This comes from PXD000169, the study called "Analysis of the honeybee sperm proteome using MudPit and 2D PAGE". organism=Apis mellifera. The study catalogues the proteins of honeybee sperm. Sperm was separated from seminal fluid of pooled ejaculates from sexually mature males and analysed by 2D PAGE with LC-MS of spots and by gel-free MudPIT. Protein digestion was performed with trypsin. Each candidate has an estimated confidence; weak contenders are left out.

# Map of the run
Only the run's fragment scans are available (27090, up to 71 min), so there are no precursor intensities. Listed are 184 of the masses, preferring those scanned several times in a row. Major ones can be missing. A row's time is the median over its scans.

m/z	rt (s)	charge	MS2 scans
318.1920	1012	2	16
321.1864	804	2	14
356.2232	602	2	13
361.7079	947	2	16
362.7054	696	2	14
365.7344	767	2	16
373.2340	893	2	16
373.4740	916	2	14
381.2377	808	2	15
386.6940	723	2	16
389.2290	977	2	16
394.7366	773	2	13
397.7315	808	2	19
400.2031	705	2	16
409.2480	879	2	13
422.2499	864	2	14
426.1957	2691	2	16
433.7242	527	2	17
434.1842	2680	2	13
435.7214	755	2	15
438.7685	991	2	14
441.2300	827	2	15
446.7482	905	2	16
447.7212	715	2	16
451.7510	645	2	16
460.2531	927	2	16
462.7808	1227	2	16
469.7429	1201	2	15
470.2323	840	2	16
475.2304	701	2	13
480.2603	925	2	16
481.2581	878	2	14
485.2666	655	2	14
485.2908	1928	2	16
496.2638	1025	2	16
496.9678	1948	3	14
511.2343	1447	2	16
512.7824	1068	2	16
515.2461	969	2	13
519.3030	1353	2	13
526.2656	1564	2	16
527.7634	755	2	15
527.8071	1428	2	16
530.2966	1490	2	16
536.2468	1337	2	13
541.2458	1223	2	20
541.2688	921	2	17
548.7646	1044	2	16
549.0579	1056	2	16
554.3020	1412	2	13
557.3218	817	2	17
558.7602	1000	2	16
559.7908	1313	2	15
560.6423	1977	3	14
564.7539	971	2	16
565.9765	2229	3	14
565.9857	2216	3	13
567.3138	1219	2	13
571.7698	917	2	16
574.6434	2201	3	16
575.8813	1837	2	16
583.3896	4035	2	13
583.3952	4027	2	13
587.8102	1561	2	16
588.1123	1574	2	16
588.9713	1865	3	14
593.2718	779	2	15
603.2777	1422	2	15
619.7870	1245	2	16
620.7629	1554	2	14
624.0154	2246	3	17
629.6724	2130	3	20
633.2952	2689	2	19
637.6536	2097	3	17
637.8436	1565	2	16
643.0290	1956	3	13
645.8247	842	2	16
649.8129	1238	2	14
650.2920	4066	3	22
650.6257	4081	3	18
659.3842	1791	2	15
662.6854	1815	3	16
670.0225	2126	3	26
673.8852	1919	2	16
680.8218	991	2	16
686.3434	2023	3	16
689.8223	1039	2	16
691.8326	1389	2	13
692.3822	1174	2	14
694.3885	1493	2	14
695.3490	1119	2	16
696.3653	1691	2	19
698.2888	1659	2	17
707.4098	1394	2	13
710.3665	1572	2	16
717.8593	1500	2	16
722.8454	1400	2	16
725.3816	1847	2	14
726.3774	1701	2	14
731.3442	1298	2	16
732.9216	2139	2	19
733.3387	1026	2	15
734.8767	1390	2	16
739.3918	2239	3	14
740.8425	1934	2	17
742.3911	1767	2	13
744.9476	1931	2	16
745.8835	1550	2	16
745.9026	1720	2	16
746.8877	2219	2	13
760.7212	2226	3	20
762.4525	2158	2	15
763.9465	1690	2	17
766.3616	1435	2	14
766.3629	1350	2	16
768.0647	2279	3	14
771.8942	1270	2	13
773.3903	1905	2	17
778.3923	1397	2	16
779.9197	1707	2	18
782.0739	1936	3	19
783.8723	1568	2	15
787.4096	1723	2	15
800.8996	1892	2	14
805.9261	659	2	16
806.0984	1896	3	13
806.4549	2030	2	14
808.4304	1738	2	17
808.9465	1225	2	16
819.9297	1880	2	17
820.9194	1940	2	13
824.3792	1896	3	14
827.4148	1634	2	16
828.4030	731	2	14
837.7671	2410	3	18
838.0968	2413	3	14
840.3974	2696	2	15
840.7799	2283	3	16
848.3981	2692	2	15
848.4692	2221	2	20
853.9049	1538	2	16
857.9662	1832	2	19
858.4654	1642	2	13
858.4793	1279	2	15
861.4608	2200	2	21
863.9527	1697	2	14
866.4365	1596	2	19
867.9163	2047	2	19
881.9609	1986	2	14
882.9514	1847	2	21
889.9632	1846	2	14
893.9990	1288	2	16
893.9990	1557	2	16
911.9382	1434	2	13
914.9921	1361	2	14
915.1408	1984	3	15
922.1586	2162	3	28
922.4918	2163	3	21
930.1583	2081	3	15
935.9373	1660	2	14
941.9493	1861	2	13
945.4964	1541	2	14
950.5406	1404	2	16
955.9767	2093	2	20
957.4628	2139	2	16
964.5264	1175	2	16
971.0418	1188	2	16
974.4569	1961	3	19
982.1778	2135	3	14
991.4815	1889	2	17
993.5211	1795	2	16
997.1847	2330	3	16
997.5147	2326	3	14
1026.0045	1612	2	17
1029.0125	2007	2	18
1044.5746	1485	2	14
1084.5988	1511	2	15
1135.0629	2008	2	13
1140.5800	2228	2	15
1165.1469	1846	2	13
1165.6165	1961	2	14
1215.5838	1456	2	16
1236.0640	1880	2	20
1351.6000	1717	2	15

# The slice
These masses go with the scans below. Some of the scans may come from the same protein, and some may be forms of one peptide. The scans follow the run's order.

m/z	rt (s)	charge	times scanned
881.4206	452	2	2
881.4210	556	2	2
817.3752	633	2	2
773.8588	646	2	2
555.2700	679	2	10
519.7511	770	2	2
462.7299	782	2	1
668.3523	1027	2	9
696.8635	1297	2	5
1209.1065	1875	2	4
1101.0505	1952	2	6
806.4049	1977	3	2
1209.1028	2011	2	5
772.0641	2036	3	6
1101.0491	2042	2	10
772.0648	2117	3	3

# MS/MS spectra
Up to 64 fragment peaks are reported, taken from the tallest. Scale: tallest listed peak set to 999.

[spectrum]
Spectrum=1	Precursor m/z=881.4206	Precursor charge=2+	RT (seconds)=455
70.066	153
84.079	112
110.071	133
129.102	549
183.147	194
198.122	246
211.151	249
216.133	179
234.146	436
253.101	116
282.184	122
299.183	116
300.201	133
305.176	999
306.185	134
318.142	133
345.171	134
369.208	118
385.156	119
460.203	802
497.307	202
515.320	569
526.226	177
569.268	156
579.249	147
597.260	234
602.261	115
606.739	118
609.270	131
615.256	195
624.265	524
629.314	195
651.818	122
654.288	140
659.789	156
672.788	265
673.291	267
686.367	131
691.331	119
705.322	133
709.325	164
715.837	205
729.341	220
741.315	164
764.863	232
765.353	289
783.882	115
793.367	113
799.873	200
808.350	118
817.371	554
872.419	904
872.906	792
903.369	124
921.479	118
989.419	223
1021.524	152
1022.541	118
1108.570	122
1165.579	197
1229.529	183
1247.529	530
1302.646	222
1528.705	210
Match: KSEDHGSTFSGNPLASK
Estimated confidence: almost certain
From: Ornithine aminotransferase, mitochondrial (410582, A0A7M7IW91)
Fragment matches: 234.146 = y2 +SK | 305.176 = y3 +A | 515.320 = y5 +PL | 686.367 = y7 +GN | 1021.524 = y10 +TFS | 1108.570 = y11 +S | 1165.579 = y12 +G | 1302.646 = y13 +H | 651.818 = y13++ | 709.325 = y14++ +D | 817.371 = y16++ +SE | 216.133 = b2 +KS | 345.171 = b3 +E | 460.203 = b4 +D | 597.260 = b5 +H | 654.288 = b6 +G | 741.315 = b7 +S | 989.419 = b9 +TF | 1247.529 = b12 +SGN | 624.265 = b12++ | 672.788 = b13++ +P | 729.341 = b14++ +L | 1528.705 = b15 +A | 764.863 = b15++ | 808.350 = b16++ +S | 129.102 = y1-H2O | 497.307 = y5-H2O | 765.353 = y15-NH3++ | 198.122 = b2-H2O | 579.249 = b5-H2O | 1229.529 = b12-H2O | 615.256 = b12-H2O++ | 799.873 = b16-NH3++ | 569.268 = a5 | 872.419 = parent-H2O++ | 872.906 = parent-NH3++ | 282.184 = internal PLA | 369.208 = internal PLAS | 70.066 = Imm-P | 84.079 = Imm-K-NH3 | 110.071 = Imm-H | 306.185 = y3 13C | 673.291 = b13++ 13C | 1022.541 = y10 13C

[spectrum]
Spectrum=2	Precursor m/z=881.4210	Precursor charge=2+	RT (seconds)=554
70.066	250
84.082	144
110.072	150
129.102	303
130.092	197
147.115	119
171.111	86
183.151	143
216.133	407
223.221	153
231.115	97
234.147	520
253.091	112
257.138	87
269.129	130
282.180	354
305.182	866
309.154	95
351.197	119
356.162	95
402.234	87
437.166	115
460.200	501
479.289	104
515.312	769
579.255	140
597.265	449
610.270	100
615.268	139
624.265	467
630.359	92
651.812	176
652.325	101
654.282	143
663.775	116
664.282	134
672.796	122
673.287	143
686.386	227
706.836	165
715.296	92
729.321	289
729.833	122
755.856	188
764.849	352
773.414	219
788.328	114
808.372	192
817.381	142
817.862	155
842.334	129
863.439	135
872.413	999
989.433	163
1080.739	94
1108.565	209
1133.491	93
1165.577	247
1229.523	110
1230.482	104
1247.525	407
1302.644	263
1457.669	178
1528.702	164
The same precursor as scan 1, but 2 min later. Recurring here: that scan's y2, y3, y5, y11, y12, y13, y13++ and y16++.
Match: KSEDHGSTFSGNPLASK
Estimated confidence: almost certain
From: Ornithine aminotransferase, mitochondrial (410582, A0A7M7IW91)
Fragment matches: 147.115 = y1 +K | 234.147 = y2 +S | 305.182 = y3 +A | 515.312 = y5 +PL | 686.386 = y7 +GN | 773.414 = y8 +S | 1108.565 = y11 +STF | 1165.577 = y12 +G | 1302.644 = y13 +H | 651.812 = y13++ | 817.381 = y16++ +SED | 216.133 = b2 +KS | 460.200 = b4 +ED | 597.265 = b5 +H | 654.282 = b6 +G | 989.433 = b9 +STF | 1133.491 = b11 +SG | 1247.525 = b12 +N | 624.265 = b12++ | 672.796 = b13++ +P | 1457.669 = b14 +L | 729.321 = b14++ | 1528.702 = b15 +A | 764.849 = b15++ | 808.372 = b16++ +S | 129.102 = y1-H2O | 579.255 = b5-H2O | 1229.523 = b12-H2O | 1230.482 = b12-NH3 | 615.268 = b12-H2O++ | 663.775 = b13-H2O++ | 664.282 = b13-NH3++ | 755.856 = b15-H2O++ | 872.413 = parent-H2O++ | 253.091 = internal DH | 269.129 = internal GNP | 282.180 = internal PLA | 356.162 = internal SGNP | 70.066 = Imm-P | 84.082 = Imm-K-NH3 | 110.072 = Imm-H | 673.287 = b13++ 13C | 729.833 = b14++ 13C

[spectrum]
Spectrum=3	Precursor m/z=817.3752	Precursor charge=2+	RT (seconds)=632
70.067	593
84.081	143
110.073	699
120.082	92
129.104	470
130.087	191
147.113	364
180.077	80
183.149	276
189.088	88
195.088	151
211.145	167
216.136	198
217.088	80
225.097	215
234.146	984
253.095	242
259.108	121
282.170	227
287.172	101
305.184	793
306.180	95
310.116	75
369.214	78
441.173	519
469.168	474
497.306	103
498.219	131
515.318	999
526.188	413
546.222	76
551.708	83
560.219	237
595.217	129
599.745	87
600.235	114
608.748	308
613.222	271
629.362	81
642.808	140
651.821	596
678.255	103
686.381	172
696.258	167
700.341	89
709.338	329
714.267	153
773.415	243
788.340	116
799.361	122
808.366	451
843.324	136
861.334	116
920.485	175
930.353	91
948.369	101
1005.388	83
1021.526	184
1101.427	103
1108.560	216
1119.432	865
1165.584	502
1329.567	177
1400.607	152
Relative to scan 1, this peptide measures about 128.09 Da lighter. Recurring here: that scan's y3, y5, y7, y10, y11, y12, y13++ and y14++. Shifted by that mass: that scan's b5 to 469.168 (b4 here), b6 to 526.188 (b5 here), b7 to 613.222 (b6 here), b9 to 861.334 (b8 here), b12 to 1119.432 (b11 here).
Match: SEDHGSTFSGNPLASK
Estimated confidence: almost certain
From: Ornithine aminotransferase, mitochondrial (410582, A0A7M7IW91)
Fragment matches: 147.113 = y1 +K | 234.146 = y2 +S | 305.184 = y3 +A | 515.318 = y5 +PL | 629.362 = y6 +N | 686.381 = y7 +G | 773.415 = y8 +S | 920.485 = y9 +F | 1021.526 = y10 +T | 1108.560 = y11 +S | 1165.584 = y12 +G | 651.821 = y13++ +H | 709.338 = y14++ +D | 469.168 = b4 | 526.188 = b5 +G | 613.222 = b6 +S | 714.267 = b7 +T | 861.334 = b8 +F | 948.369 = b9 +S | 1005.388 = b10 +G | 1119.432 = b11 +N | 560.219 = b11++ | 608.748 = b12++ +P | 1329.567 = b13 +L | 1400.607 = b14 +A | 129.104 = y1-H2O | 130.087 = y1-NH3 | 216.136 = y2-H2O | 287.172 = y3-H2O | 497.306 = y5-H2O | 700.341 = y14-H2O++ | 595.217 = b6-H2O | 696.258 = b7-H2O | 843.324 = b8-H2O | 930.353 = b9-H2O | 1101.427 = b11-H2O | 551.708 = b11-NH3++ | 599.745 = b12-H2O++ | 600.235 = b12-NH3++ | 189.088 = a2 | 441.173 = a4 | 808.366 = parent-H2O++ | 183.149 = internal PL-CO | 195.088 = internal HG | 211.145 = internal PL | 225.097 = internal DH-CO | 253.095 = internal DH | 259.108 = internal SGN | 310.116 = internal DHG | 369.214 = internal PLAS | 70.067 = Imm-P | 84.081 = Imm-K-NH3 | 110.073 = Imm-H | 120.082 = Imm-F

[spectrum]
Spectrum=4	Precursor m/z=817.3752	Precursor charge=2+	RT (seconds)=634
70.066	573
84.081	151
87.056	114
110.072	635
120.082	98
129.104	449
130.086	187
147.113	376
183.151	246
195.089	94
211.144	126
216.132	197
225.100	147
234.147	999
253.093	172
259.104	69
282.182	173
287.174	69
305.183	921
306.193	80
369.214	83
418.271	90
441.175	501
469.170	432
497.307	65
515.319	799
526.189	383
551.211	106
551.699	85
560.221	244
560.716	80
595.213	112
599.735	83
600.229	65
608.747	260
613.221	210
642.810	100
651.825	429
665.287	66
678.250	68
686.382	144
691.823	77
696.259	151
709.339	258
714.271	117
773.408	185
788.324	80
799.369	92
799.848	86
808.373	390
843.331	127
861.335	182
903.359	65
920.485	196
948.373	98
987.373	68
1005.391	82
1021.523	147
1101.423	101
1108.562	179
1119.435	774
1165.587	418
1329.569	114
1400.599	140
Same precursor as scan 3 and at about the same time. Recurring here: that scan's y7, y8, y9, y10, y11, y12, y13++ and y14++.
Match: SEDHGSTFSGNPLASK
Estimated confidence: almost certain
From: Ornithine aminotransferase, mitochondrial (410582, A0A7M7IW91)
Fragment matches: 147.113 = y1 +K | 234.147 = y2 +S | 305.183 = y3 +A | 418.271 = y4 +L | 515.319 = y5 +P | 686.382 = y7 +GN | 773.408 = y8 +S | 920.485 = y9 +F | 1021.523 = y10 +T | 1108.562 = y11 +S | 1165.587 = y12 +G | 651.825 = y13++ +H | 709.339 = y14++ +D | 469.170 = b4 | 526.189 = b5 +G | 613.221 = b6 +S | 714.271 = b7 +T | 861.335 = b8 +F | 948.373 = b9 +S | 1005.391 = b10 +G | 1119.435 = b11 +N | 560.221 = b11++ | 608.747 = b12++ +P | 1329.569 = b13 +L | 665.287 = b13++ | 1400.599 = b14 +A | 129.104 = y1-H2O | 130.086 = y1-NH3 | 216.132 = y2-H2O | 287.174 = y3-H2O | 497.307 = y5-H2O | 595.213 = b6-H2O | 696.259 = b7-H2O | 843.331 = b8-H2O | 987.373 = b10-H2O | 1101.423 = b11-H2O | 551.211 = b11-H2O++ | 551.699 = b11-NH3++ | 599.735 = b12-H2O++ | 600.229 = b12-NH3++ | 441.175 = a4 | 808.373 = parent-H2O++ | 183.151 = internal PL-CO | 195.089 = internal HG | 211.144 = internal PL | 225.100 = internal DH-CO | 253.093 = internal DH | 259.104 = internal SGN | 282.182 = internal PLA | 369.214 = internal PLAS | 70.066 = Imm-P | 84.081 = Imm-K-NH3 | 87.056 = Imm-N | 110.072 = Imm-H | 120.082 = Imm-F | 560.716 = b11++ 13C

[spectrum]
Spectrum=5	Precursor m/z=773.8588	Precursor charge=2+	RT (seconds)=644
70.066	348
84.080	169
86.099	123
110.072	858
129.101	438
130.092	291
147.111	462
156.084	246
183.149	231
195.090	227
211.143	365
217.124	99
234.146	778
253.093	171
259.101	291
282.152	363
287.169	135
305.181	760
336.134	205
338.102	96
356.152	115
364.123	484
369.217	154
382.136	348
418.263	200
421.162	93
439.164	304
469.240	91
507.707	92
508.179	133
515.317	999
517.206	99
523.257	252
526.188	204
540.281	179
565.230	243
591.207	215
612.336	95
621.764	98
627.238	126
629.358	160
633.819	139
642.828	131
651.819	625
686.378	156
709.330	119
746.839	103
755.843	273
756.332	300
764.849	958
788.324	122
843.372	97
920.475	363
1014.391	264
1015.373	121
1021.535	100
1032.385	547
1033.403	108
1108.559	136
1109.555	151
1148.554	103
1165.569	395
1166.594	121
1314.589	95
Against scan 3, this peptide measures about 87.03 Da lighter. Shared peaks include scan 3's y6, y7, y9, y10, y11, y12, y13++ and y14++. Shifted by that mass: that scan's b4 to 382.136 (b3 here), b5 to 439.164 (b4 here), b6 to 526.188 (b5 here), b7 to 627.238 (b6 here), b11 to 1032.385 (b10 here).
Match: EDHGSTFSGNPLASK
Estimated confidence: almost certain
From: Ornithine aminotransferase, mitochondrial (410582, A0A7M7IW91)
Fragment matches: 147.111 = y1 +K | 234.146 = y2 +S | 305.181 = y3 +A | 418.263 = y4 +L | 515.317 = y5 +P | 629.358 = y6 +N | 686.378 = y7 +G | 920.475 = y9 +FS | 1021.535 = y10 +T | 1108.559 = y11 +S | 1165.569 = y12 +G | 651.819 = y13++ +H | 709.330 = y14++ +D | 382.136 = b3 +EDH | 439.164 = b4 +G | 526.188 = b5 +S | 627.238 = b6 +T | 1032.385 = b10 | 565.230 = b11++ +P | 621.764 = b12++ +L | 129.101 = y1-H2O | 217.124 = y2-NH3 | 287.169 = y3-H2O | 612.336 = y6-NH3 | 1148.554 = y12-NH3 | 642.828 = y13-H2O++ | 364.123 = b3-H2O | 508.179 = b5-H2O | 1014.391 = b10-H2O | 1015.373 = b10-NH3 | 507.707 = b10-H2O++ | 764.849 = parent-H2O++ | 183.149 = internal PL-CO | 195.090 = internal HG | 211.143 = internal PL | 253.093 = internal DH | 259.101 = internal SGN | 356.152 = internal SGNP | 369.217 = internal PLAS | 70.066 = Imm-P | 84.080 = Imm-K-NH3 | 86.099 = Imm-L/I | 110.072 = Imm-H | 1033.403 = b10 13C | 1109.555 = y11 13C

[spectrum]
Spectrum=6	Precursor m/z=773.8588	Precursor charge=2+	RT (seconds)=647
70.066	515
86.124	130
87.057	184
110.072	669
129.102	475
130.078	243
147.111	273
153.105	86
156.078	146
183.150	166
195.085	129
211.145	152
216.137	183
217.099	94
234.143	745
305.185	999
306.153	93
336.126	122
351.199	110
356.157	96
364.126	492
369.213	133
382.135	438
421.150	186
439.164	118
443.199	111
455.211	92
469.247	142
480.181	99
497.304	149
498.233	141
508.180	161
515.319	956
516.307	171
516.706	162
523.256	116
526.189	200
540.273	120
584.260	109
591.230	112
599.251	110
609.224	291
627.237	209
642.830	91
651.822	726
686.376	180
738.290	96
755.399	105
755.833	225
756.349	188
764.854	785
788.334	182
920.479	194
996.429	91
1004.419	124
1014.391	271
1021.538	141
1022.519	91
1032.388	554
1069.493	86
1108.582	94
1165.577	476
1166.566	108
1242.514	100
Same precursor as scan 5 and at about the same time. Shared peaks include that scan's y3, y5, y7, y9, y10, y11, y12 and y13++.
Match: EDHGSTFSGNPLASK
Estimated confidence: almost certain
From: Ornithine aminotransferase, mitochondrial (410582, A0A7M7IW91)
Fragment matches: 147.111 = y1 +K | 234.143 = y2 +S | 305.185 = y3 +A | 515.319 = y5 +PL | 686.376 = y7 +GN | 920.479 = y9 +FS | 1021.538 = y10 +T | 1108.582 = y11 +S | 1165.577 = y12 +G | 651.822 = y13++ +H | 382.135 = b3 +EDH | 439.164 = b4 +G | 526.189 = b5 +S | 627.237 = b6 +T | 1032.388 = b10 | 516.706 = b10++ | 1242.514 = b12 +PL | 129.102 = y1-H2O | 216.137 = y2-H2O | 497.304 = y5-H2O | 755.399 = y8-H2O | 642.830 = y13-H2O++ | 364.126 = b3-H2O | 421.150 = b4-H2O | 508.180 = b5-H2O | 609.224 = b6-H2O | 1014.391 = b10-H2O | 1004.419 = a10 | 764.854 = parent-H2O++ | 183.150 = internal PL-CO | 195.085 = internal HG | 211.145 = internal PL | 356.157 = internal SGNP | 369.213 = internal PLAS | 70.066 = Imm-P | 87.057 = Imm-N | 110.072 = Imm-H | 1166.566 = y12 13C

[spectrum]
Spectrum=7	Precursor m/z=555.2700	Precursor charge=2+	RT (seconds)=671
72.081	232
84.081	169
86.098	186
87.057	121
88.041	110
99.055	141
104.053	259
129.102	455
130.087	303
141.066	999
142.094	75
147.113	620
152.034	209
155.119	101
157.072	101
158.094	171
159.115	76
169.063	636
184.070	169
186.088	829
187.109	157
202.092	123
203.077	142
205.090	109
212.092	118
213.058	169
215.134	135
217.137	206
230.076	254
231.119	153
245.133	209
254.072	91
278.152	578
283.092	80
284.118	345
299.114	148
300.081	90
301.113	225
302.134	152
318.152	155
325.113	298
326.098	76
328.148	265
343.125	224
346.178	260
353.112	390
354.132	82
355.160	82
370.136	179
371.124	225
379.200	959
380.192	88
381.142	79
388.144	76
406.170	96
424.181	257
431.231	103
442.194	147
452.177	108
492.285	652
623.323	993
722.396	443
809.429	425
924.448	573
Match: ANDSVMLTMK
Estimated confidence: almost certain
From: Ornithine aminotransferase, mitochondrial (410582, A0A7M7IW91)
Fragment matches: 147.113 = y1 +K | 278.152 = y2 +M | 379.200 = y3 +T | 492.285 = y4 +L | 623.323 = y5 +M | 722.396 = y6 +V | 809.429 = y7 +S | 924.448 = y8 +D | 186.088 = b2 +AN | 301.113 = b3 +D | 388.144 = b4 +S | 129.102 = y1-H2O | 130.087 = y1-NH3 | 169.063 = b2-NH3 | 370.136 = b4-H2O | 158.094 = a2 | 159.115 = internal SV-CO | 187.109 = internal SV | 217.137 = internal ML-CO | 230.076 = internal ND | 231.119 = internal VM | 245.133 = internal ML | 284.118 = internal DSV-H2O | 302.134 = internal DSV | 318.152 = internal SVM | 346.178 = internal MLT | 431.231 = internal SVML | 72.081 = Imm-V | 84.081 = Imm-K-NH3 | 86.098 = Imm-L/I | 87.057 = Imm-N | 88.041 = Imm-D | 104.053 = Imm-M

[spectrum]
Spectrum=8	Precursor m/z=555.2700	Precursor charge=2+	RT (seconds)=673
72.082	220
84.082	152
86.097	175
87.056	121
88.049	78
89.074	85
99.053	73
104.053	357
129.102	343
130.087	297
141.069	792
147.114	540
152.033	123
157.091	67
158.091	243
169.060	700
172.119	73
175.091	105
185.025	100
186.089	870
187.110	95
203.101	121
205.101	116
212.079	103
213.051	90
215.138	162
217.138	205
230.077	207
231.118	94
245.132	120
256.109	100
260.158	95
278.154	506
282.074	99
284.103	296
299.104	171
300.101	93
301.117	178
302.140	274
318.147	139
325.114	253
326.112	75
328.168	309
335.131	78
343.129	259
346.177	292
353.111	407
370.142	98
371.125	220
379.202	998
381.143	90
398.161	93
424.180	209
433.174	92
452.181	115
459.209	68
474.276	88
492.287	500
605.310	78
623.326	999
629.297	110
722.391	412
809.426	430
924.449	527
The same precursor as scan 7 and at about the same time. Shared peaks include scan 7's y1, y2, y3, y4, y5, y6, y7 and y8.
Match: ANDSVMLTMK
Estimated confidence: almost certain
From: Ornithine aminotransferase, mitochondrial (410582, A0A7M7IW91)
Fragment matches: 147.114 = y1 +K | 278.154 = y2 +M | 379.202 = y3 +T | 492.287 = y4 +L | 623.326 = y5 +M | 722.391 = y6 +V | 809.426 = y7 +S | 924.449 = y8 +D | 186.089 = b2 +AN | 301.117 = b3 +D | 129.102 = y1-H2O | 130.087 = y1-NH3 | 474.276 = y4-H2O | 605.310 = y5-H2O | 169.060 = b2-NH3 | 370.142 = b4-H2O | 371.125 = b4-NH3 | 158.091 = a2 | 187.110 = internal SV | 215.138 = internal LT | 217.138 = internal ML-CO | 230.077 = internal ND | 231.118 = internal VM | 245.132 = internal ML | 302.140 = internal DSV | 318.147 = internal SVM | 328.168 = internal MLT-H2O | 346.177 = internal MLT | 433.174 = internal DSVM | 72.082 = Imm-V | 84.082 = Imm-K-NH3 | 86.097 = Imm-L/I | 87.056 = Imm-N | 104.053 = Imm-M

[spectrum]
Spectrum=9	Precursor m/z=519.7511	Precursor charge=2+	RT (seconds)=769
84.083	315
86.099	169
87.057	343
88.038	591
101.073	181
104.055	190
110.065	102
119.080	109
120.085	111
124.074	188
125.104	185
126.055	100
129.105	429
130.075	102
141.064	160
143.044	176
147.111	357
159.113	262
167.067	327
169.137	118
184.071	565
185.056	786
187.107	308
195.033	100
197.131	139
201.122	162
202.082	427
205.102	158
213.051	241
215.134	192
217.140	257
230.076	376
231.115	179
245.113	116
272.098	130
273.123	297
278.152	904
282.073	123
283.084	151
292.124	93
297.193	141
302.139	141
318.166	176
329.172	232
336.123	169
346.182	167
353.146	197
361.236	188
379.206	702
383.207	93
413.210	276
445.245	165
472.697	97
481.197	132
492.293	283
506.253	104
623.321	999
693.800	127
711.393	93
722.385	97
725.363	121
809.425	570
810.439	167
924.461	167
Relative to scan 7, this peptide measures about 71.04 Da lighter. Recurring here: that scan's y1, y2, y3, y4, y5, y6, y7 and y8. Shifted by that mass: that scan's b3 to 230.076 (b2 here).
Match: NDSVMLTMK
Estimated confidence: almost certain
From: Ornithine aminotransferase, mitochondrial (410582, A0A7M7IW91)
Fragment matches: 147.111 = y1 +K | 278.152 = y2 +M | 379.206 = y3 +T | 492.293 = y4 +L | 623.321 = y5 +M | 722.385 = y6 +V | 809.425 = y7 +S | 924.461 = y8 +D | 230.076 = b2 +ND | 129.105 = y1-H2O | 213.051 = b2-NH3 | 87.057 = a1 | 202.082 = a2 | 346.182 = internal MLT | 445.245 = internal VMLT | 84.083 = Imm-K-NH3 | 86.099 = Imm-L/I | 88.038 = Imm-D | 104.055 = Imm-M | 810.439 = y7 13C

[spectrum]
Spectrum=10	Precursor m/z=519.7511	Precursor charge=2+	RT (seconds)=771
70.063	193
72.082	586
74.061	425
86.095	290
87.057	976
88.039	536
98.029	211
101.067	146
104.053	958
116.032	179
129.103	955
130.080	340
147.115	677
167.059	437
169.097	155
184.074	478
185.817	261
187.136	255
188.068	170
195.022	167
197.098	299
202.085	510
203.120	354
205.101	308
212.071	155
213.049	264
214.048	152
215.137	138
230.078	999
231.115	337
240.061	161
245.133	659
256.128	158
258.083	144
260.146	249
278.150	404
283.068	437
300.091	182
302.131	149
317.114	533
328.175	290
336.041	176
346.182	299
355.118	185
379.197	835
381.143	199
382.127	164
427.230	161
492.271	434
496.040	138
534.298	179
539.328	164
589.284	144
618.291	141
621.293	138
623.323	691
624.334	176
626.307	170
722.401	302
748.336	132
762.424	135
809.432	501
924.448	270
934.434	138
Same precursor as scan 9 and at about the same time. Shared peaks include that scan's b2, y1, y2, y3, y5, y6, y7 and y8.
Match: NDSVMLTMK
Estimated confidence: almost certain
From: Ornithine aminotransferase, mitochondrial (410582, A0A7M7IW91)
Fragment matches: 147.115 = y1 +K | 278.150 = y2 +M | 379.197 = y3 +T | 492.271 = y4 +L | 623.323 = y5 +M | 722.401 = y6 +V | 809.432 = y7 +S | 924.448 = y8 +D | 230.078 = b2 +ND | 317.114 = b3 +S | 129.103 = y1-H2O | 260.146 = y2-H2O | 212.071 = b2-H2O | 213.049 = b2-NH3 | 300.091 = b3-NH3 | 87.057 = a1 | 202.085 = a2 | 203.120 = internal VM-CO | 215.137 = internal LT | 231.115 = internal VM | 245.133 = internal ML | 302.131 = internal DSV | 346.182 = internal MLT | 72.082 = Imm-V | 74.061 = Imm-T | 86.095 = Imm-L/I | 88.039 = Imm-D | 104.053 = Imm-M | 624.334 = y5 13C

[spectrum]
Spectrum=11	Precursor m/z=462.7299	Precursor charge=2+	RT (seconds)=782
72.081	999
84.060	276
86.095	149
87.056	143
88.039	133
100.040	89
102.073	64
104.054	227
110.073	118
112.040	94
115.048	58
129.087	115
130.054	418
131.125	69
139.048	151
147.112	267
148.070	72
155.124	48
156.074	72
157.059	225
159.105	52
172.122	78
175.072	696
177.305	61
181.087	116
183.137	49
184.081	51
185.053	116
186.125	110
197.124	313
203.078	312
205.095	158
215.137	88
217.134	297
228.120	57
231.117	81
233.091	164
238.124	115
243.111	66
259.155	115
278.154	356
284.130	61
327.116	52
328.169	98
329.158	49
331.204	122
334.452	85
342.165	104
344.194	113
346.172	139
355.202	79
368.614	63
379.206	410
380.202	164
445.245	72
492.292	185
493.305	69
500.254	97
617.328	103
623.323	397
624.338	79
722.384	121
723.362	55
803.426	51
Relative to scan 9, this peptide measures about 114.04 Da lighter. Recurring here: scan 9's y1, y2, y3, y4, y5 and y6.
Match: DSVMLTMK
Estimated confidence: almost certain
From: Ornithine aminotransferase, mitochondrial (410582, A0A7M7IW91)
Fragment matches: 147.112 = y1 +K | 278.154 = y2 +M | 379.206 = y3 +T | 492.292 = y4 +L | 623.323 = y5 +M | 722.384 = y6 +V | 238.124 = y4-NH3++ | 185.053 = b2-H2O | 284.130 = b3-H2O | 88.039 = a1 | 175.072 = a2 | 197.124 = internal LT-H2O | 215.137 = internal LT | 231.117 = internal VM | 233.091 = internal TM | 344.194 = internal VML | 445.245 = internal VMLT | 72.081 = Imm-V | 86.095 = Imm-L/I | 104.054 = Imm-M | 380.202 = y3 13C

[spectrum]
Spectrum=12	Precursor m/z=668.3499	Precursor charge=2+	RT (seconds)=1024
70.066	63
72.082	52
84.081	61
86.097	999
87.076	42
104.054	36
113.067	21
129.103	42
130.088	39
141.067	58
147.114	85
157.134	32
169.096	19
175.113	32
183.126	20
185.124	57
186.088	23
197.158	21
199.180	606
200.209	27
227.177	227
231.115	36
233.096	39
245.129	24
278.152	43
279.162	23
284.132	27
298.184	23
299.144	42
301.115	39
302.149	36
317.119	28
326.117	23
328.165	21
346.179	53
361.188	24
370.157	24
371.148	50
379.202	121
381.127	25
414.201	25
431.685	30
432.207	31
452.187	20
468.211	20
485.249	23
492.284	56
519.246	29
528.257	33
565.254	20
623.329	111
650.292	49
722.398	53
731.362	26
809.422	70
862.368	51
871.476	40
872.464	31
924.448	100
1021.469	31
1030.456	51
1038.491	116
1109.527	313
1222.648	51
Compared with scan 7, the neutral mass is about 226.16 Da heavier. Recurring here: scan 7's y1, y2, y3, y4, y5, y6, y7 and y8.
Match: ILANDSVMLTMK
Estimated confidence: almost certain
From: Ornithine aminotransferase, mitochondrial (410582, A0A7M7IW91)
Fragment matches: 147.114 = y1 +K | 278.152 = y2 +M | 379.202 = y3 +T | 492.284 = y4 +L | 623.329 = y5 +M | 722.398 = y6 +V | 809.422 = y7 +S | 924.448 = y8 +D | 1038.491 = y9 +N | 1109.527 = y10 +A | 1222.648 = y11 +L | 227.177 = b2 +IL | 129.103 = y1-H2O | 130.088 = y1-NH3 | 361.188 = y3-H2O | 1021.469 = y9-NH3 | 199.180 = a2 | 157.134 = internal LA-CO | 185.124 = internal LA | 186.088 = internal AN | 231.115 = internal VM | 233.096 = internal TM | 245.129 = internal ML | 301.115 = internal AND | 328.165 = internal MLT-H2O | 346.179 = internal MLT | 414.201 = internal LAND | 72.082 = Imm-V | 84.081 = Imm-K-NH3 | 86.097 = Imm-L/I | 104.054 = Imm-M

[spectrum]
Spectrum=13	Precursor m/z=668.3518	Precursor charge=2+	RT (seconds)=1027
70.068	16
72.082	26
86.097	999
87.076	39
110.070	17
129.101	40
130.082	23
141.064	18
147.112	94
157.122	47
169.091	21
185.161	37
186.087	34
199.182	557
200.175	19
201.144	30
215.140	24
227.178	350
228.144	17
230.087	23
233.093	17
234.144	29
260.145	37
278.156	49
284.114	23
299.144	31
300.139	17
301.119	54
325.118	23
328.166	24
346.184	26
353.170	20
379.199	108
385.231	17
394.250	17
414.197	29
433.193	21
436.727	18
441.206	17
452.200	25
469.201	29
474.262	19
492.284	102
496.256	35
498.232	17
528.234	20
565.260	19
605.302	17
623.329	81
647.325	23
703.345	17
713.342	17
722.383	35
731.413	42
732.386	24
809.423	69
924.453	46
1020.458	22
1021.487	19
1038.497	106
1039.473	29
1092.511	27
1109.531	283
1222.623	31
The same precursor as scan 12 and at about the same time. Shared peaks include scan 12's y4, y5, y6, y7, y8, y9, y10 and y11.
Match: ILANDSVMLTMK
Estimated confidence: almost certain
From: Ornithine aminotransferase, mitochondrial (410582, A0A7M7IW91)
Fragment matches: 147.112 = y1 +K | 278.156 = y2 +M | 379.199 = y3 +T | 492.284 = y4 +L | 623.329 = y5 +M | 722.383 = y6 +V | 809.423 = y7 +S | 924.453 = y8 +D | 1038.497 = y9 +N | 1109.531 = y10 +A | 1222.623 = y11 +L | 227.178 = b2 +IL | 129.101 = y1-H2O | 130.082 = y1-NH3 | 260.145 = y2-H2O | 605.302 = y5-H2O | 1021.487 = y9-NH3 | 1092.511 = y10-NH3 | 394.250 = b4-H2O | 199.182 = a2 | 186.087 = internal AN | 215.140 = internal LT | 233.093 = internal TM | 301.119 = internal AND | 328.166 = internal MLT-H2O | 346.184 = internal MLT | 414.197 = internal LAND | 72.082 = Imm-V | 86.097 = Imm-L/I

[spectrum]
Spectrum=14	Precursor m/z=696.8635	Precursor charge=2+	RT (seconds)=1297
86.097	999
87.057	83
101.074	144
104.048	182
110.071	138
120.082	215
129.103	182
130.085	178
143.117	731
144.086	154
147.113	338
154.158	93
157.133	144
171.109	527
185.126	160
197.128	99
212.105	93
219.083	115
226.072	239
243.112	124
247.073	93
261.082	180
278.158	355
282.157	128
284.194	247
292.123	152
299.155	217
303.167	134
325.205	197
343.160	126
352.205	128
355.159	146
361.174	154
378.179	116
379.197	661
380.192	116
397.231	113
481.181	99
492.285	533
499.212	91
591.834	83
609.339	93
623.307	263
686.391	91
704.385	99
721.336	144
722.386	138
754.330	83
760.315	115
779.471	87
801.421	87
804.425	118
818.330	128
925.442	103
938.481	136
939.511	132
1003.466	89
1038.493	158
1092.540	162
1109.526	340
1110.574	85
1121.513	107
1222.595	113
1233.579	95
Compared with scan 13, the neutral mass is about 57.02 Da heavier. Shared peaks include that scan's y1, y2, y3, y4, y6, y9 and y10. Shifted by that mass: that scan's b2 to 284.194 (b3 here).
Match: GILANDSVMLTMK
Estimated confidence: almost certain
From: Ornithine aminotransferase, mitochondrial (410582, A0A7M7IW91)
Fragment matches: 147.113 = y1 +K | 278.158 = y2 +M | 379.197 = y3 +T | 492.285 = y4 +L | 623.307 = y5 +M | 722.386 = y6 +V | 1038.493 = y9 +NDS | 1109.526 = y10 +A | 1222.595 = y11 +L | 171.109 = b2 +GI | 284.194 = b3 +L | 129.103 = y1-H2O | 130.085 = y1-NH3 | 361.174 = y3-H2O | 704.385 = y6-H2O | 1092.540 = y10-NH3 | 143.117 = a2 | 157.133 = internal LA-CO | 185.126 = internal LA | 86.097 = Imm-L/I | 87.057 = Imm-N

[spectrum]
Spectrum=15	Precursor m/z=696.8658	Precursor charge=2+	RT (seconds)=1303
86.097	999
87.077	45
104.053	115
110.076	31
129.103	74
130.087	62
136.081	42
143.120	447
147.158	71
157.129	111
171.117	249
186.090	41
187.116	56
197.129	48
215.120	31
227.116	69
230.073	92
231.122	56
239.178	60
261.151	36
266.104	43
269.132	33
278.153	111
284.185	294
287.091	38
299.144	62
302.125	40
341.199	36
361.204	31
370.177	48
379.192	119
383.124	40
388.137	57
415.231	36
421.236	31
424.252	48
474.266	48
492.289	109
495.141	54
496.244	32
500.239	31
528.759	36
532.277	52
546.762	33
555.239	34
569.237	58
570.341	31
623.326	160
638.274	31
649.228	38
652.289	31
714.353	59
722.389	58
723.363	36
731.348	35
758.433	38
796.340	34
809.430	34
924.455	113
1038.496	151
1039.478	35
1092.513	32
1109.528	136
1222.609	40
Same precursor as scan 14 and at about the same time. Shared peaks include that scan's y2, y3, y4, y6, y9, y10 and y11.
Match: GILANDSVMLTMK
Estimated confidence: almost certain
From: Ornithine aminotransferase, mitochondrial (410582, A0A7M7IW91)
Fragment matches: 278.153 = y2 +MK | 379.192 = y3 +T | 492.289 = y4 +L | 623.326 = y5 +M | 722.389 = y6 +V | 809.430 = y7 +S | 924.455 = y8 +D | 1038.496 = y9 +N | 1109.528 = y10 +A | 1222.609 = y11 +L | 171.117 = b2 +GI | 129.103 = y1-H2O | 130.087 = y1-NH3 | 474.266 = y4-H2O | 1092.513 = y10-NH3 | 546.762 = y10-NH3++ | 143.120 = a2 | 186.090 = internal AN | 230.073 = internal ND | 86.097 = Imm-L/I | 104.053 = Imm-M

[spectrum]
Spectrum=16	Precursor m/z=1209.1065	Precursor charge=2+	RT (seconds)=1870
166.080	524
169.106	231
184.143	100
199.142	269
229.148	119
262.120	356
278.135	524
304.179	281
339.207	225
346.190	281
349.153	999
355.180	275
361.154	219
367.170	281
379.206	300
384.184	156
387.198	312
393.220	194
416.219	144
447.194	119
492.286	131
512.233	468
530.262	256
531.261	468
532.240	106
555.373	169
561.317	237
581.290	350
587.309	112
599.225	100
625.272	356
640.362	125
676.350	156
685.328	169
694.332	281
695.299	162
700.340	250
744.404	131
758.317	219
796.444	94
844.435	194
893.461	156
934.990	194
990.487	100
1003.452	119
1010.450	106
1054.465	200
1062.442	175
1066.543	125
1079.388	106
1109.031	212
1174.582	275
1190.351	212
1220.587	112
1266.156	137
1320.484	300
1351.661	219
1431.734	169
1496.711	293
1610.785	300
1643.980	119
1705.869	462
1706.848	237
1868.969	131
Match: SLSGGFYPISGILANDSVM[Oxidation]LTMK
Estimated confidence: highly likely
From: Ornithine aminotransferase, mitochondrial (410582, A0A7M7IW91)
Fragment matches: 379.206 = y3 +TMK | 492.286 = y4 +L | 1054.465 = y9 | 1351.661 = y12 +ILA | 676.350 = y12++ | 1705.869 = y16 | 1868.969 = y17 +Y | 934.990 = y17++ | 1109.031 = y21++ | 1066.543 = b11 | 990.487 = y9-CH4SO | 1220.587 = y11-H2O | 1431.734 = y14-CH4SO | 844.435 = y16-H2O++ | 384.184 = b5-H2O | 531.261 = b6-H2O | 694.332 = b7-H2O | 262.120 = internal GGF | 349.153 = internal SGGF | 1706.848 = y16 13C

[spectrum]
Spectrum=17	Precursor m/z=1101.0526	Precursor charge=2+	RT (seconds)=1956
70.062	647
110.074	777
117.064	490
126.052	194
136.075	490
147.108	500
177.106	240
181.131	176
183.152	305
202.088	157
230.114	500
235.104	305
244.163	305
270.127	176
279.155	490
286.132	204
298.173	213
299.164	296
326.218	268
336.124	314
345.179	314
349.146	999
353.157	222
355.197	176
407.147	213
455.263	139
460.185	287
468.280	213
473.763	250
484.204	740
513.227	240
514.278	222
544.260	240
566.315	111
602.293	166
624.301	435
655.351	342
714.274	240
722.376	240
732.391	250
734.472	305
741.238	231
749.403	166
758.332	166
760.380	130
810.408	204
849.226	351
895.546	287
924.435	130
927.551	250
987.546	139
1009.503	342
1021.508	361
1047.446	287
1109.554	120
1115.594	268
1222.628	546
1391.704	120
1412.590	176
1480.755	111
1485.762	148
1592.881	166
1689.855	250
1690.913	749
Relative to scan 13, the neutral mass is about 865.40 Da heavier. The peaks in common include scan 13's y1, y8, y10 and y11.
Match: SGGFYPISGILANDSVMLTMK
Estimated confidence: highly likely
From: Ornithine aminotransferase, mitochondrial (410582, A0A7M7IW91)
Fragment matches: 147.108 = y1 +K | 924.435 = y8 | 1109.554 = y10 +AN | 1222.628 = y11 +L | 1592.881 = y15 | 1689.855 = y16 +P | 202.088 = b3 +SGG | 349.146 = b4 +F | 722.376 = b7 +YPI | 1021.508 = y9-NH3 | 117.064 = a2 | 355.197 = internal PISG | 468.280 = internal PISGI | 136.075 = Imm-Y

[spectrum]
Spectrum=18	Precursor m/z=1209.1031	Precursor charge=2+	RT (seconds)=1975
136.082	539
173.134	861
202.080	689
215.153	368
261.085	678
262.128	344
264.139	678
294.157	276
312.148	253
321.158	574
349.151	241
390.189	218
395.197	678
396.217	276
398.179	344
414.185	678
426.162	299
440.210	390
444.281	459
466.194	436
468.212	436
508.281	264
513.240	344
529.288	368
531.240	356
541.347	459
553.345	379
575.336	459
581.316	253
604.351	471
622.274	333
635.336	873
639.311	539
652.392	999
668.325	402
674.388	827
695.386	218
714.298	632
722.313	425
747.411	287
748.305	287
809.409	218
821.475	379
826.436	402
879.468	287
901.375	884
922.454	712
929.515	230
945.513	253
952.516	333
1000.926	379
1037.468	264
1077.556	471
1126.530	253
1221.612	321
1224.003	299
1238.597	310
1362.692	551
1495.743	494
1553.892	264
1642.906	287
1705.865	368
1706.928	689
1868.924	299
Match: SLSGGFYPISGILANDSVMLTM[Oxidation]K
Estimated confidence: highly likely
From: Ornithine aminotransferase, mitochondrial (410582, A0A7M7IW91)
Fragment matches: 294.157 = y2 +M[Oxidation]K | 395.197 = y3 +T | 508.281 = y4 +L | 639.311 = y5 +M | 1238.597 = y11 | 1495.743 = y14 +SGI | 1705.865 = y16 +PI | 1868.924 = y17 +Y | 922.454 = b9 | 444.281 = y4-CH4SO | 622.274 = y5-NH3 | 674.388 = y6-CH4SO | 1037.468 = y9-NH3 | 1221.612 = y11-NH3 | 531.240 = b6-H2O | 173.134 = a2 | 202.080 = internal SGG | 349.151 = internal SGGF

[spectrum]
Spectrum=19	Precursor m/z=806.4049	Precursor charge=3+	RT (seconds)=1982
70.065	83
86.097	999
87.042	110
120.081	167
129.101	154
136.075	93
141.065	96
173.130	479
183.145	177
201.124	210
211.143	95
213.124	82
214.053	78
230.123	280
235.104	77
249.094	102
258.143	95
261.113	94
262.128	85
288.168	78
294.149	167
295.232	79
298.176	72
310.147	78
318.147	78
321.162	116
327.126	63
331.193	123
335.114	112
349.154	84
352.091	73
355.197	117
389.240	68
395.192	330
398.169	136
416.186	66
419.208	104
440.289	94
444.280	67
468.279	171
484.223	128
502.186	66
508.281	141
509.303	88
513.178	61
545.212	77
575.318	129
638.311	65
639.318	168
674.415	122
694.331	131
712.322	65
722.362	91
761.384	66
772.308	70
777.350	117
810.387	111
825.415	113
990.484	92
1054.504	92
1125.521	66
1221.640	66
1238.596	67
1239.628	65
The same neutral mass as scan 18, at another charge and at about the same time. Shared peaks include scan 18's y2, y3, y4, y5 and y11.
Match: SLSGGFYPISGILANDSVMLTM[Oxidation]K
Estimated confidence: highly likely
From: Ornithine aminotransferase, mitochondrial (410582, A0A7M7IW91)
Fragment matches: 294.149 = y2 +M[Oxidation]K | 395.192 = y3 +T | 508.281 = y4 +L | 639.318 = y5 +M | 825.415 = y7 +SV | 1054.504 = y9 +ND | 1125.521 = y10 +A | 1238.596 = y11 +L | 201.124 = b2 +SL | 712.322 = b7 | 129.101 = y1-H2O | 331.193 = y3-CH4SO | 444.280 = y4-CH4SO | 575.318 = y5-CH4SO | 990.484 = y9-CH4SO | 694.331 = b7-H2O | 173.130 = a2 | 183.145 = internal PI-CO | 211.143 = internal PI | 249.094 = internal TM[Oxidation] | 258.143 = internal LSG | 298.176 = internal PIS | 318.147 = internal SVM | 349.154 = internal SGGF | 355.197 = internal PISG | 468.279 = internal PISGI | 70.065 = Imm-P | 86.097 = Imm-L/I | 120.081 = Imm-F | 136.075 = Imm-Y

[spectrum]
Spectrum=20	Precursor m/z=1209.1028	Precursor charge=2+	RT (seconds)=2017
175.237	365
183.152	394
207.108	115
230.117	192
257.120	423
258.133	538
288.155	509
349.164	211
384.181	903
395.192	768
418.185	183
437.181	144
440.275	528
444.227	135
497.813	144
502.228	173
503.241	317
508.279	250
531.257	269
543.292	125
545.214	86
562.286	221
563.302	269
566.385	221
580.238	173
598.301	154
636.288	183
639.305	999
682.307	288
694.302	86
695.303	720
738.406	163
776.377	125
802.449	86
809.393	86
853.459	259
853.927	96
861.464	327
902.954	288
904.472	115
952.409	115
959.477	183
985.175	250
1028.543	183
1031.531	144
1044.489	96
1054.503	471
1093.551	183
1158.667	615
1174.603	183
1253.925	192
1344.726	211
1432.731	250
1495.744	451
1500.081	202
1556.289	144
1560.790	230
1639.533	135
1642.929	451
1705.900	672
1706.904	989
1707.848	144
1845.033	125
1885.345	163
The same precursor as scan 18. The peaks in common include scan 18's y3, y4, y5, y14 and y16.
Match: SLSGGFYPISGILANDSVMLTM[Oxidation]K
Estimated confidence: highly likely
From: Ornithine aminotransferase, mitochondrial (410582, A0A7M7IW91)
Fragment matches: 395.192 = y3 +TM[Oxidation]K | 508.279 = y4 +L | 639.305 = y5 +M | 738.406 = y6 +V | 1054.503 = y9 +NDS | 1495.744 = y14 | 1705.900 = y16 +PI | 853.459 = y16++ | 288.155 = b3 +SLS | 809.393 = b8 | 1174.603 = y11-CH4SO | 1344.726 = y13-CH4SO | 1028.543 = y19-NH3++ | 384.181 = b5-H2O | 531.257 = b6-H2O | 694.302 = b7-H2O | 904.472 = b9-H2O | 1706.904 = y16 13C

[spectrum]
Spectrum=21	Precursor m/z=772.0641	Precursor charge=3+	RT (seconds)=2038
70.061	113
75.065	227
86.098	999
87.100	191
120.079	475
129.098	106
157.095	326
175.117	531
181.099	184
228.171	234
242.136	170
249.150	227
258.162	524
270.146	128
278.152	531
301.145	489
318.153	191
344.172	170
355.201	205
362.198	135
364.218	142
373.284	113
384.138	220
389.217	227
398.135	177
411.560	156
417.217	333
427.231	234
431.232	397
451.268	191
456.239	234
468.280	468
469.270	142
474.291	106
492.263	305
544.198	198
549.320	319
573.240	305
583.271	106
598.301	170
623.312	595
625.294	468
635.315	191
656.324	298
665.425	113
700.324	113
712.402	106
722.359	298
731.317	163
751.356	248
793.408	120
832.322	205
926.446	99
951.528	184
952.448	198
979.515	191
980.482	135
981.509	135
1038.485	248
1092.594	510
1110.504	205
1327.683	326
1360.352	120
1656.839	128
Compared with scan 15, this peptide measures about 921.45 Da heavier. Shared peaks include that scan's y2, y5 and y9. Moved by the same mass: scan 15's b2 to 1092.594 (b11 here).
Match: LSGGFYPISGILANDSVMLTMK
Estimated confidence: highly likely
From: Ornithine aminotransferase, mitochondrial (410582, A0A7M7IW91)
Fragment matches: 278.152 = y2 +MK | 492.263 = y4 +LT | 623.312 = y5 +M | 1038.485 = y9 | 625.294 = b6 | 722.359 = b7 +P | 979.515 = b10 +ISG | 1092.594 = b11 +I | 129.098 = y1-H2O | 181.099 = y3-H2O++ | 474.291 = y4-H2O | 355.201 = internal PISG | 431.232 = internal SVML | 468.280 = internal PISGI | 86.098 = Imm-L/I | 120.079 = Imm-F | 87.100 = Imm-L/I 13C

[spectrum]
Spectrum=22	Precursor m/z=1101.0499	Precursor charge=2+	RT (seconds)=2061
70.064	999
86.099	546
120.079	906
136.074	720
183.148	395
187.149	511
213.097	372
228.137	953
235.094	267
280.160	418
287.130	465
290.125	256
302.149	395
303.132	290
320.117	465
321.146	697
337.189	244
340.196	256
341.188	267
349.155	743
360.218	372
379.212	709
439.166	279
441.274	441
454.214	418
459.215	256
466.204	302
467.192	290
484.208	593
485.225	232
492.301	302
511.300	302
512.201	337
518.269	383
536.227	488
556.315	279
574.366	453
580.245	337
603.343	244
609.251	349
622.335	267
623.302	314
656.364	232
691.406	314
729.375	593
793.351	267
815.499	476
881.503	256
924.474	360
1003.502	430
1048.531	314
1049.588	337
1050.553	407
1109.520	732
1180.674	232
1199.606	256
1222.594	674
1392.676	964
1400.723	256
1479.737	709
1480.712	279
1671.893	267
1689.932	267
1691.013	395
Relative to scan 15, this peptide measures about 808.37 Da heavier. Recurring here: scan 15's y4, y8, y10 and y11.
Match: SGGFYPISGILANDSVMLTMK
Estimated confidence: almost certain
From: Ornithine aminotransferase, mitochondrial (410582, A0A7M7IW91)
Fragment matches: 379.212 = y3 +TMK | 492.301 = y4 +L | 623.302 = y5 +M | 924.474 = y8 +DSV | 1109.520 = y10 +AN | 1222.594 = y11 +L | 1689.932 = y16 | 349.155 = b4 | 512.201 = b5 +Y | 609.251 = b6 +P | 1392.676 = b14 | 1479.737 = b15 +S | 1671.893 = y16-H2O | 1048.531 = y20-H2O++ | 70.064 = Imm-P | 86.099 = Imm-L/I | 120.079 = Imm-F | 136.074 = Imm-Y

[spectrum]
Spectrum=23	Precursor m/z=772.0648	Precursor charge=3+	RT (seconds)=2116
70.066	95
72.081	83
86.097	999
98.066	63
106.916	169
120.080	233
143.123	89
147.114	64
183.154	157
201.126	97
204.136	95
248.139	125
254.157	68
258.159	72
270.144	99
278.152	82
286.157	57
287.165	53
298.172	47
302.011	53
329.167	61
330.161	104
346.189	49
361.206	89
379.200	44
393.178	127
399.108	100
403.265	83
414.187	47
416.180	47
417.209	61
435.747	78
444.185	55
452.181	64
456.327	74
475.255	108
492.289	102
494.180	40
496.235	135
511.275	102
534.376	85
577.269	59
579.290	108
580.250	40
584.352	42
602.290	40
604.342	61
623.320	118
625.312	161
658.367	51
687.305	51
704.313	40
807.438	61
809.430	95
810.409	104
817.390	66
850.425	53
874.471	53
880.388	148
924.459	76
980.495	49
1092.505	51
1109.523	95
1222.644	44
Relative to scan 22, this peptide measures about 113.09 Da heavier. Shared peaks include scan 22's y4, y8 and y10.
Match: LSGGFYPISGILANDSVMLTMK
Estimated confidence: almost certain
From: Ornithine aminotransferase, mitochondrial (410582, A0A7M7IW91)
Fragment matches: 147.114 = y1 +K | 278.152 = y2 +M | 379.200 = y3 +T | 492.289 = y4 +L | 623.320 = y5 +M | 809.430 = y7 +SV | 924.459 = y8 +D | 1109.523 = y10 +AN | 1222.644 = y11 +L | 201.126 = b2 +LS | 625.312 = b6 | 361.206 = y3-H2O | 475.255 = y4-NH3 | 1092.505 = y10-NH3 | 704.313 = b7-H2O | 416.180 = internal NDSV | 70.066 = Imm-P | 72.081 = Imm-V | 86.097 = Imm-L/I | 120.080 = Imm-F

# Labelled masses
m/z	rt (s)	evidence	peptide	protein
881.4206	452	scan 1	KSEDHGSTFSGNPLASK	Ornithine aminotransferase, mitochondrial (A0A7M7IW91)
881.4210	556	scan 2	KSEDHGSTFSGNPLASK	Ornithine aminotransferase, mitochondrial (A0A7M7IW91)
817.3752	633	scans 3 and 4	SEDHGSTFSGNPLASK	Ornithine aminotransferase, mitochondrial (A0A7M7IW91)
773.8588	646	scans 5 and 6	EDHGSTFSGNPLASK	Ornithine aminotransferase, mitochondrial (A0A7M7IW91)
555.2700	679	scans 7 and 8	ANDSVMLTMK	Ornithine aminotransferase, mitochondrial (A0A7M7IW91)
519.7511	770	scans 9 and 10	NDSVMLTMK	Ornithine aminotransferase, mitochondrial (A0A7M7IW91)
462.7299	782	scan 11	DSVMLTMK	Ornithine aminotransferase, mitochondrial (A0A7M7IW91)
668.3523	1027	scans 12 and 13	ILANDSVMLTMK	Ornithine aminotransferase, mitochondrial (A0A7M7IW91)
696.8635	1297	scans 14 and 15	GILANDSVMLTMK	Ornithine aminotransferase, mitochondrial (A0A7M7IW91)
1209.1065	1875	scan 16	SLSGGFYPISGILANDSVM[Oxidation]LTMK	Ornithine aminotransferase, mitochondrial (A0A7M7IW91)
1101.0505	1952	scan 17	SGGFYPISGILANDSVMLTMK	Ornithine aminotransferase, mitochondrial (A0A7M7IW91)
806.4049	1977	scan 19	SLSGGFYPISGILANDSVMLTM[Oxidation]K	Ornithine aminotransferase, mitochondrial (A0A7M7IW91)
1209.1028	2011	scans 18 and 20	SLSGGFYPISGILANDSVMLTM[Oxidation]K	Ornithine aminotransferase, mitochondrial (A0A7M7IW91)
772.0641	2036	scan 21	LSGGFYPISGILANDSVMLTMK	Ornithine aminotransferase, mitochondrial (A0A7M7IW91)
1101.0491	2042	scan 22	SGGFYPISGILANDSVMLTMK	Ornithine aminotransferase, mitochondrial (A0A7M7IW91)
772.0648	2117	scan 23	LSGGFYPISGILANDSVMLTMK	Ornithine aminotransferase, mitochondrial (A0A7M7IW91)

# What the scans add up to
- Scans 1, 2, 3, 4, 5, 6, 7, 8, 9, 10, 11, 12, 13, 14, 15, 16, 17, 18, 19, 20, 21, 22 and 23: 11 peptides of Ornithine aminotransferase, mitochondrial (410582, A0A7M7IW91). These scans cover residues 343-381 of its 490 residues.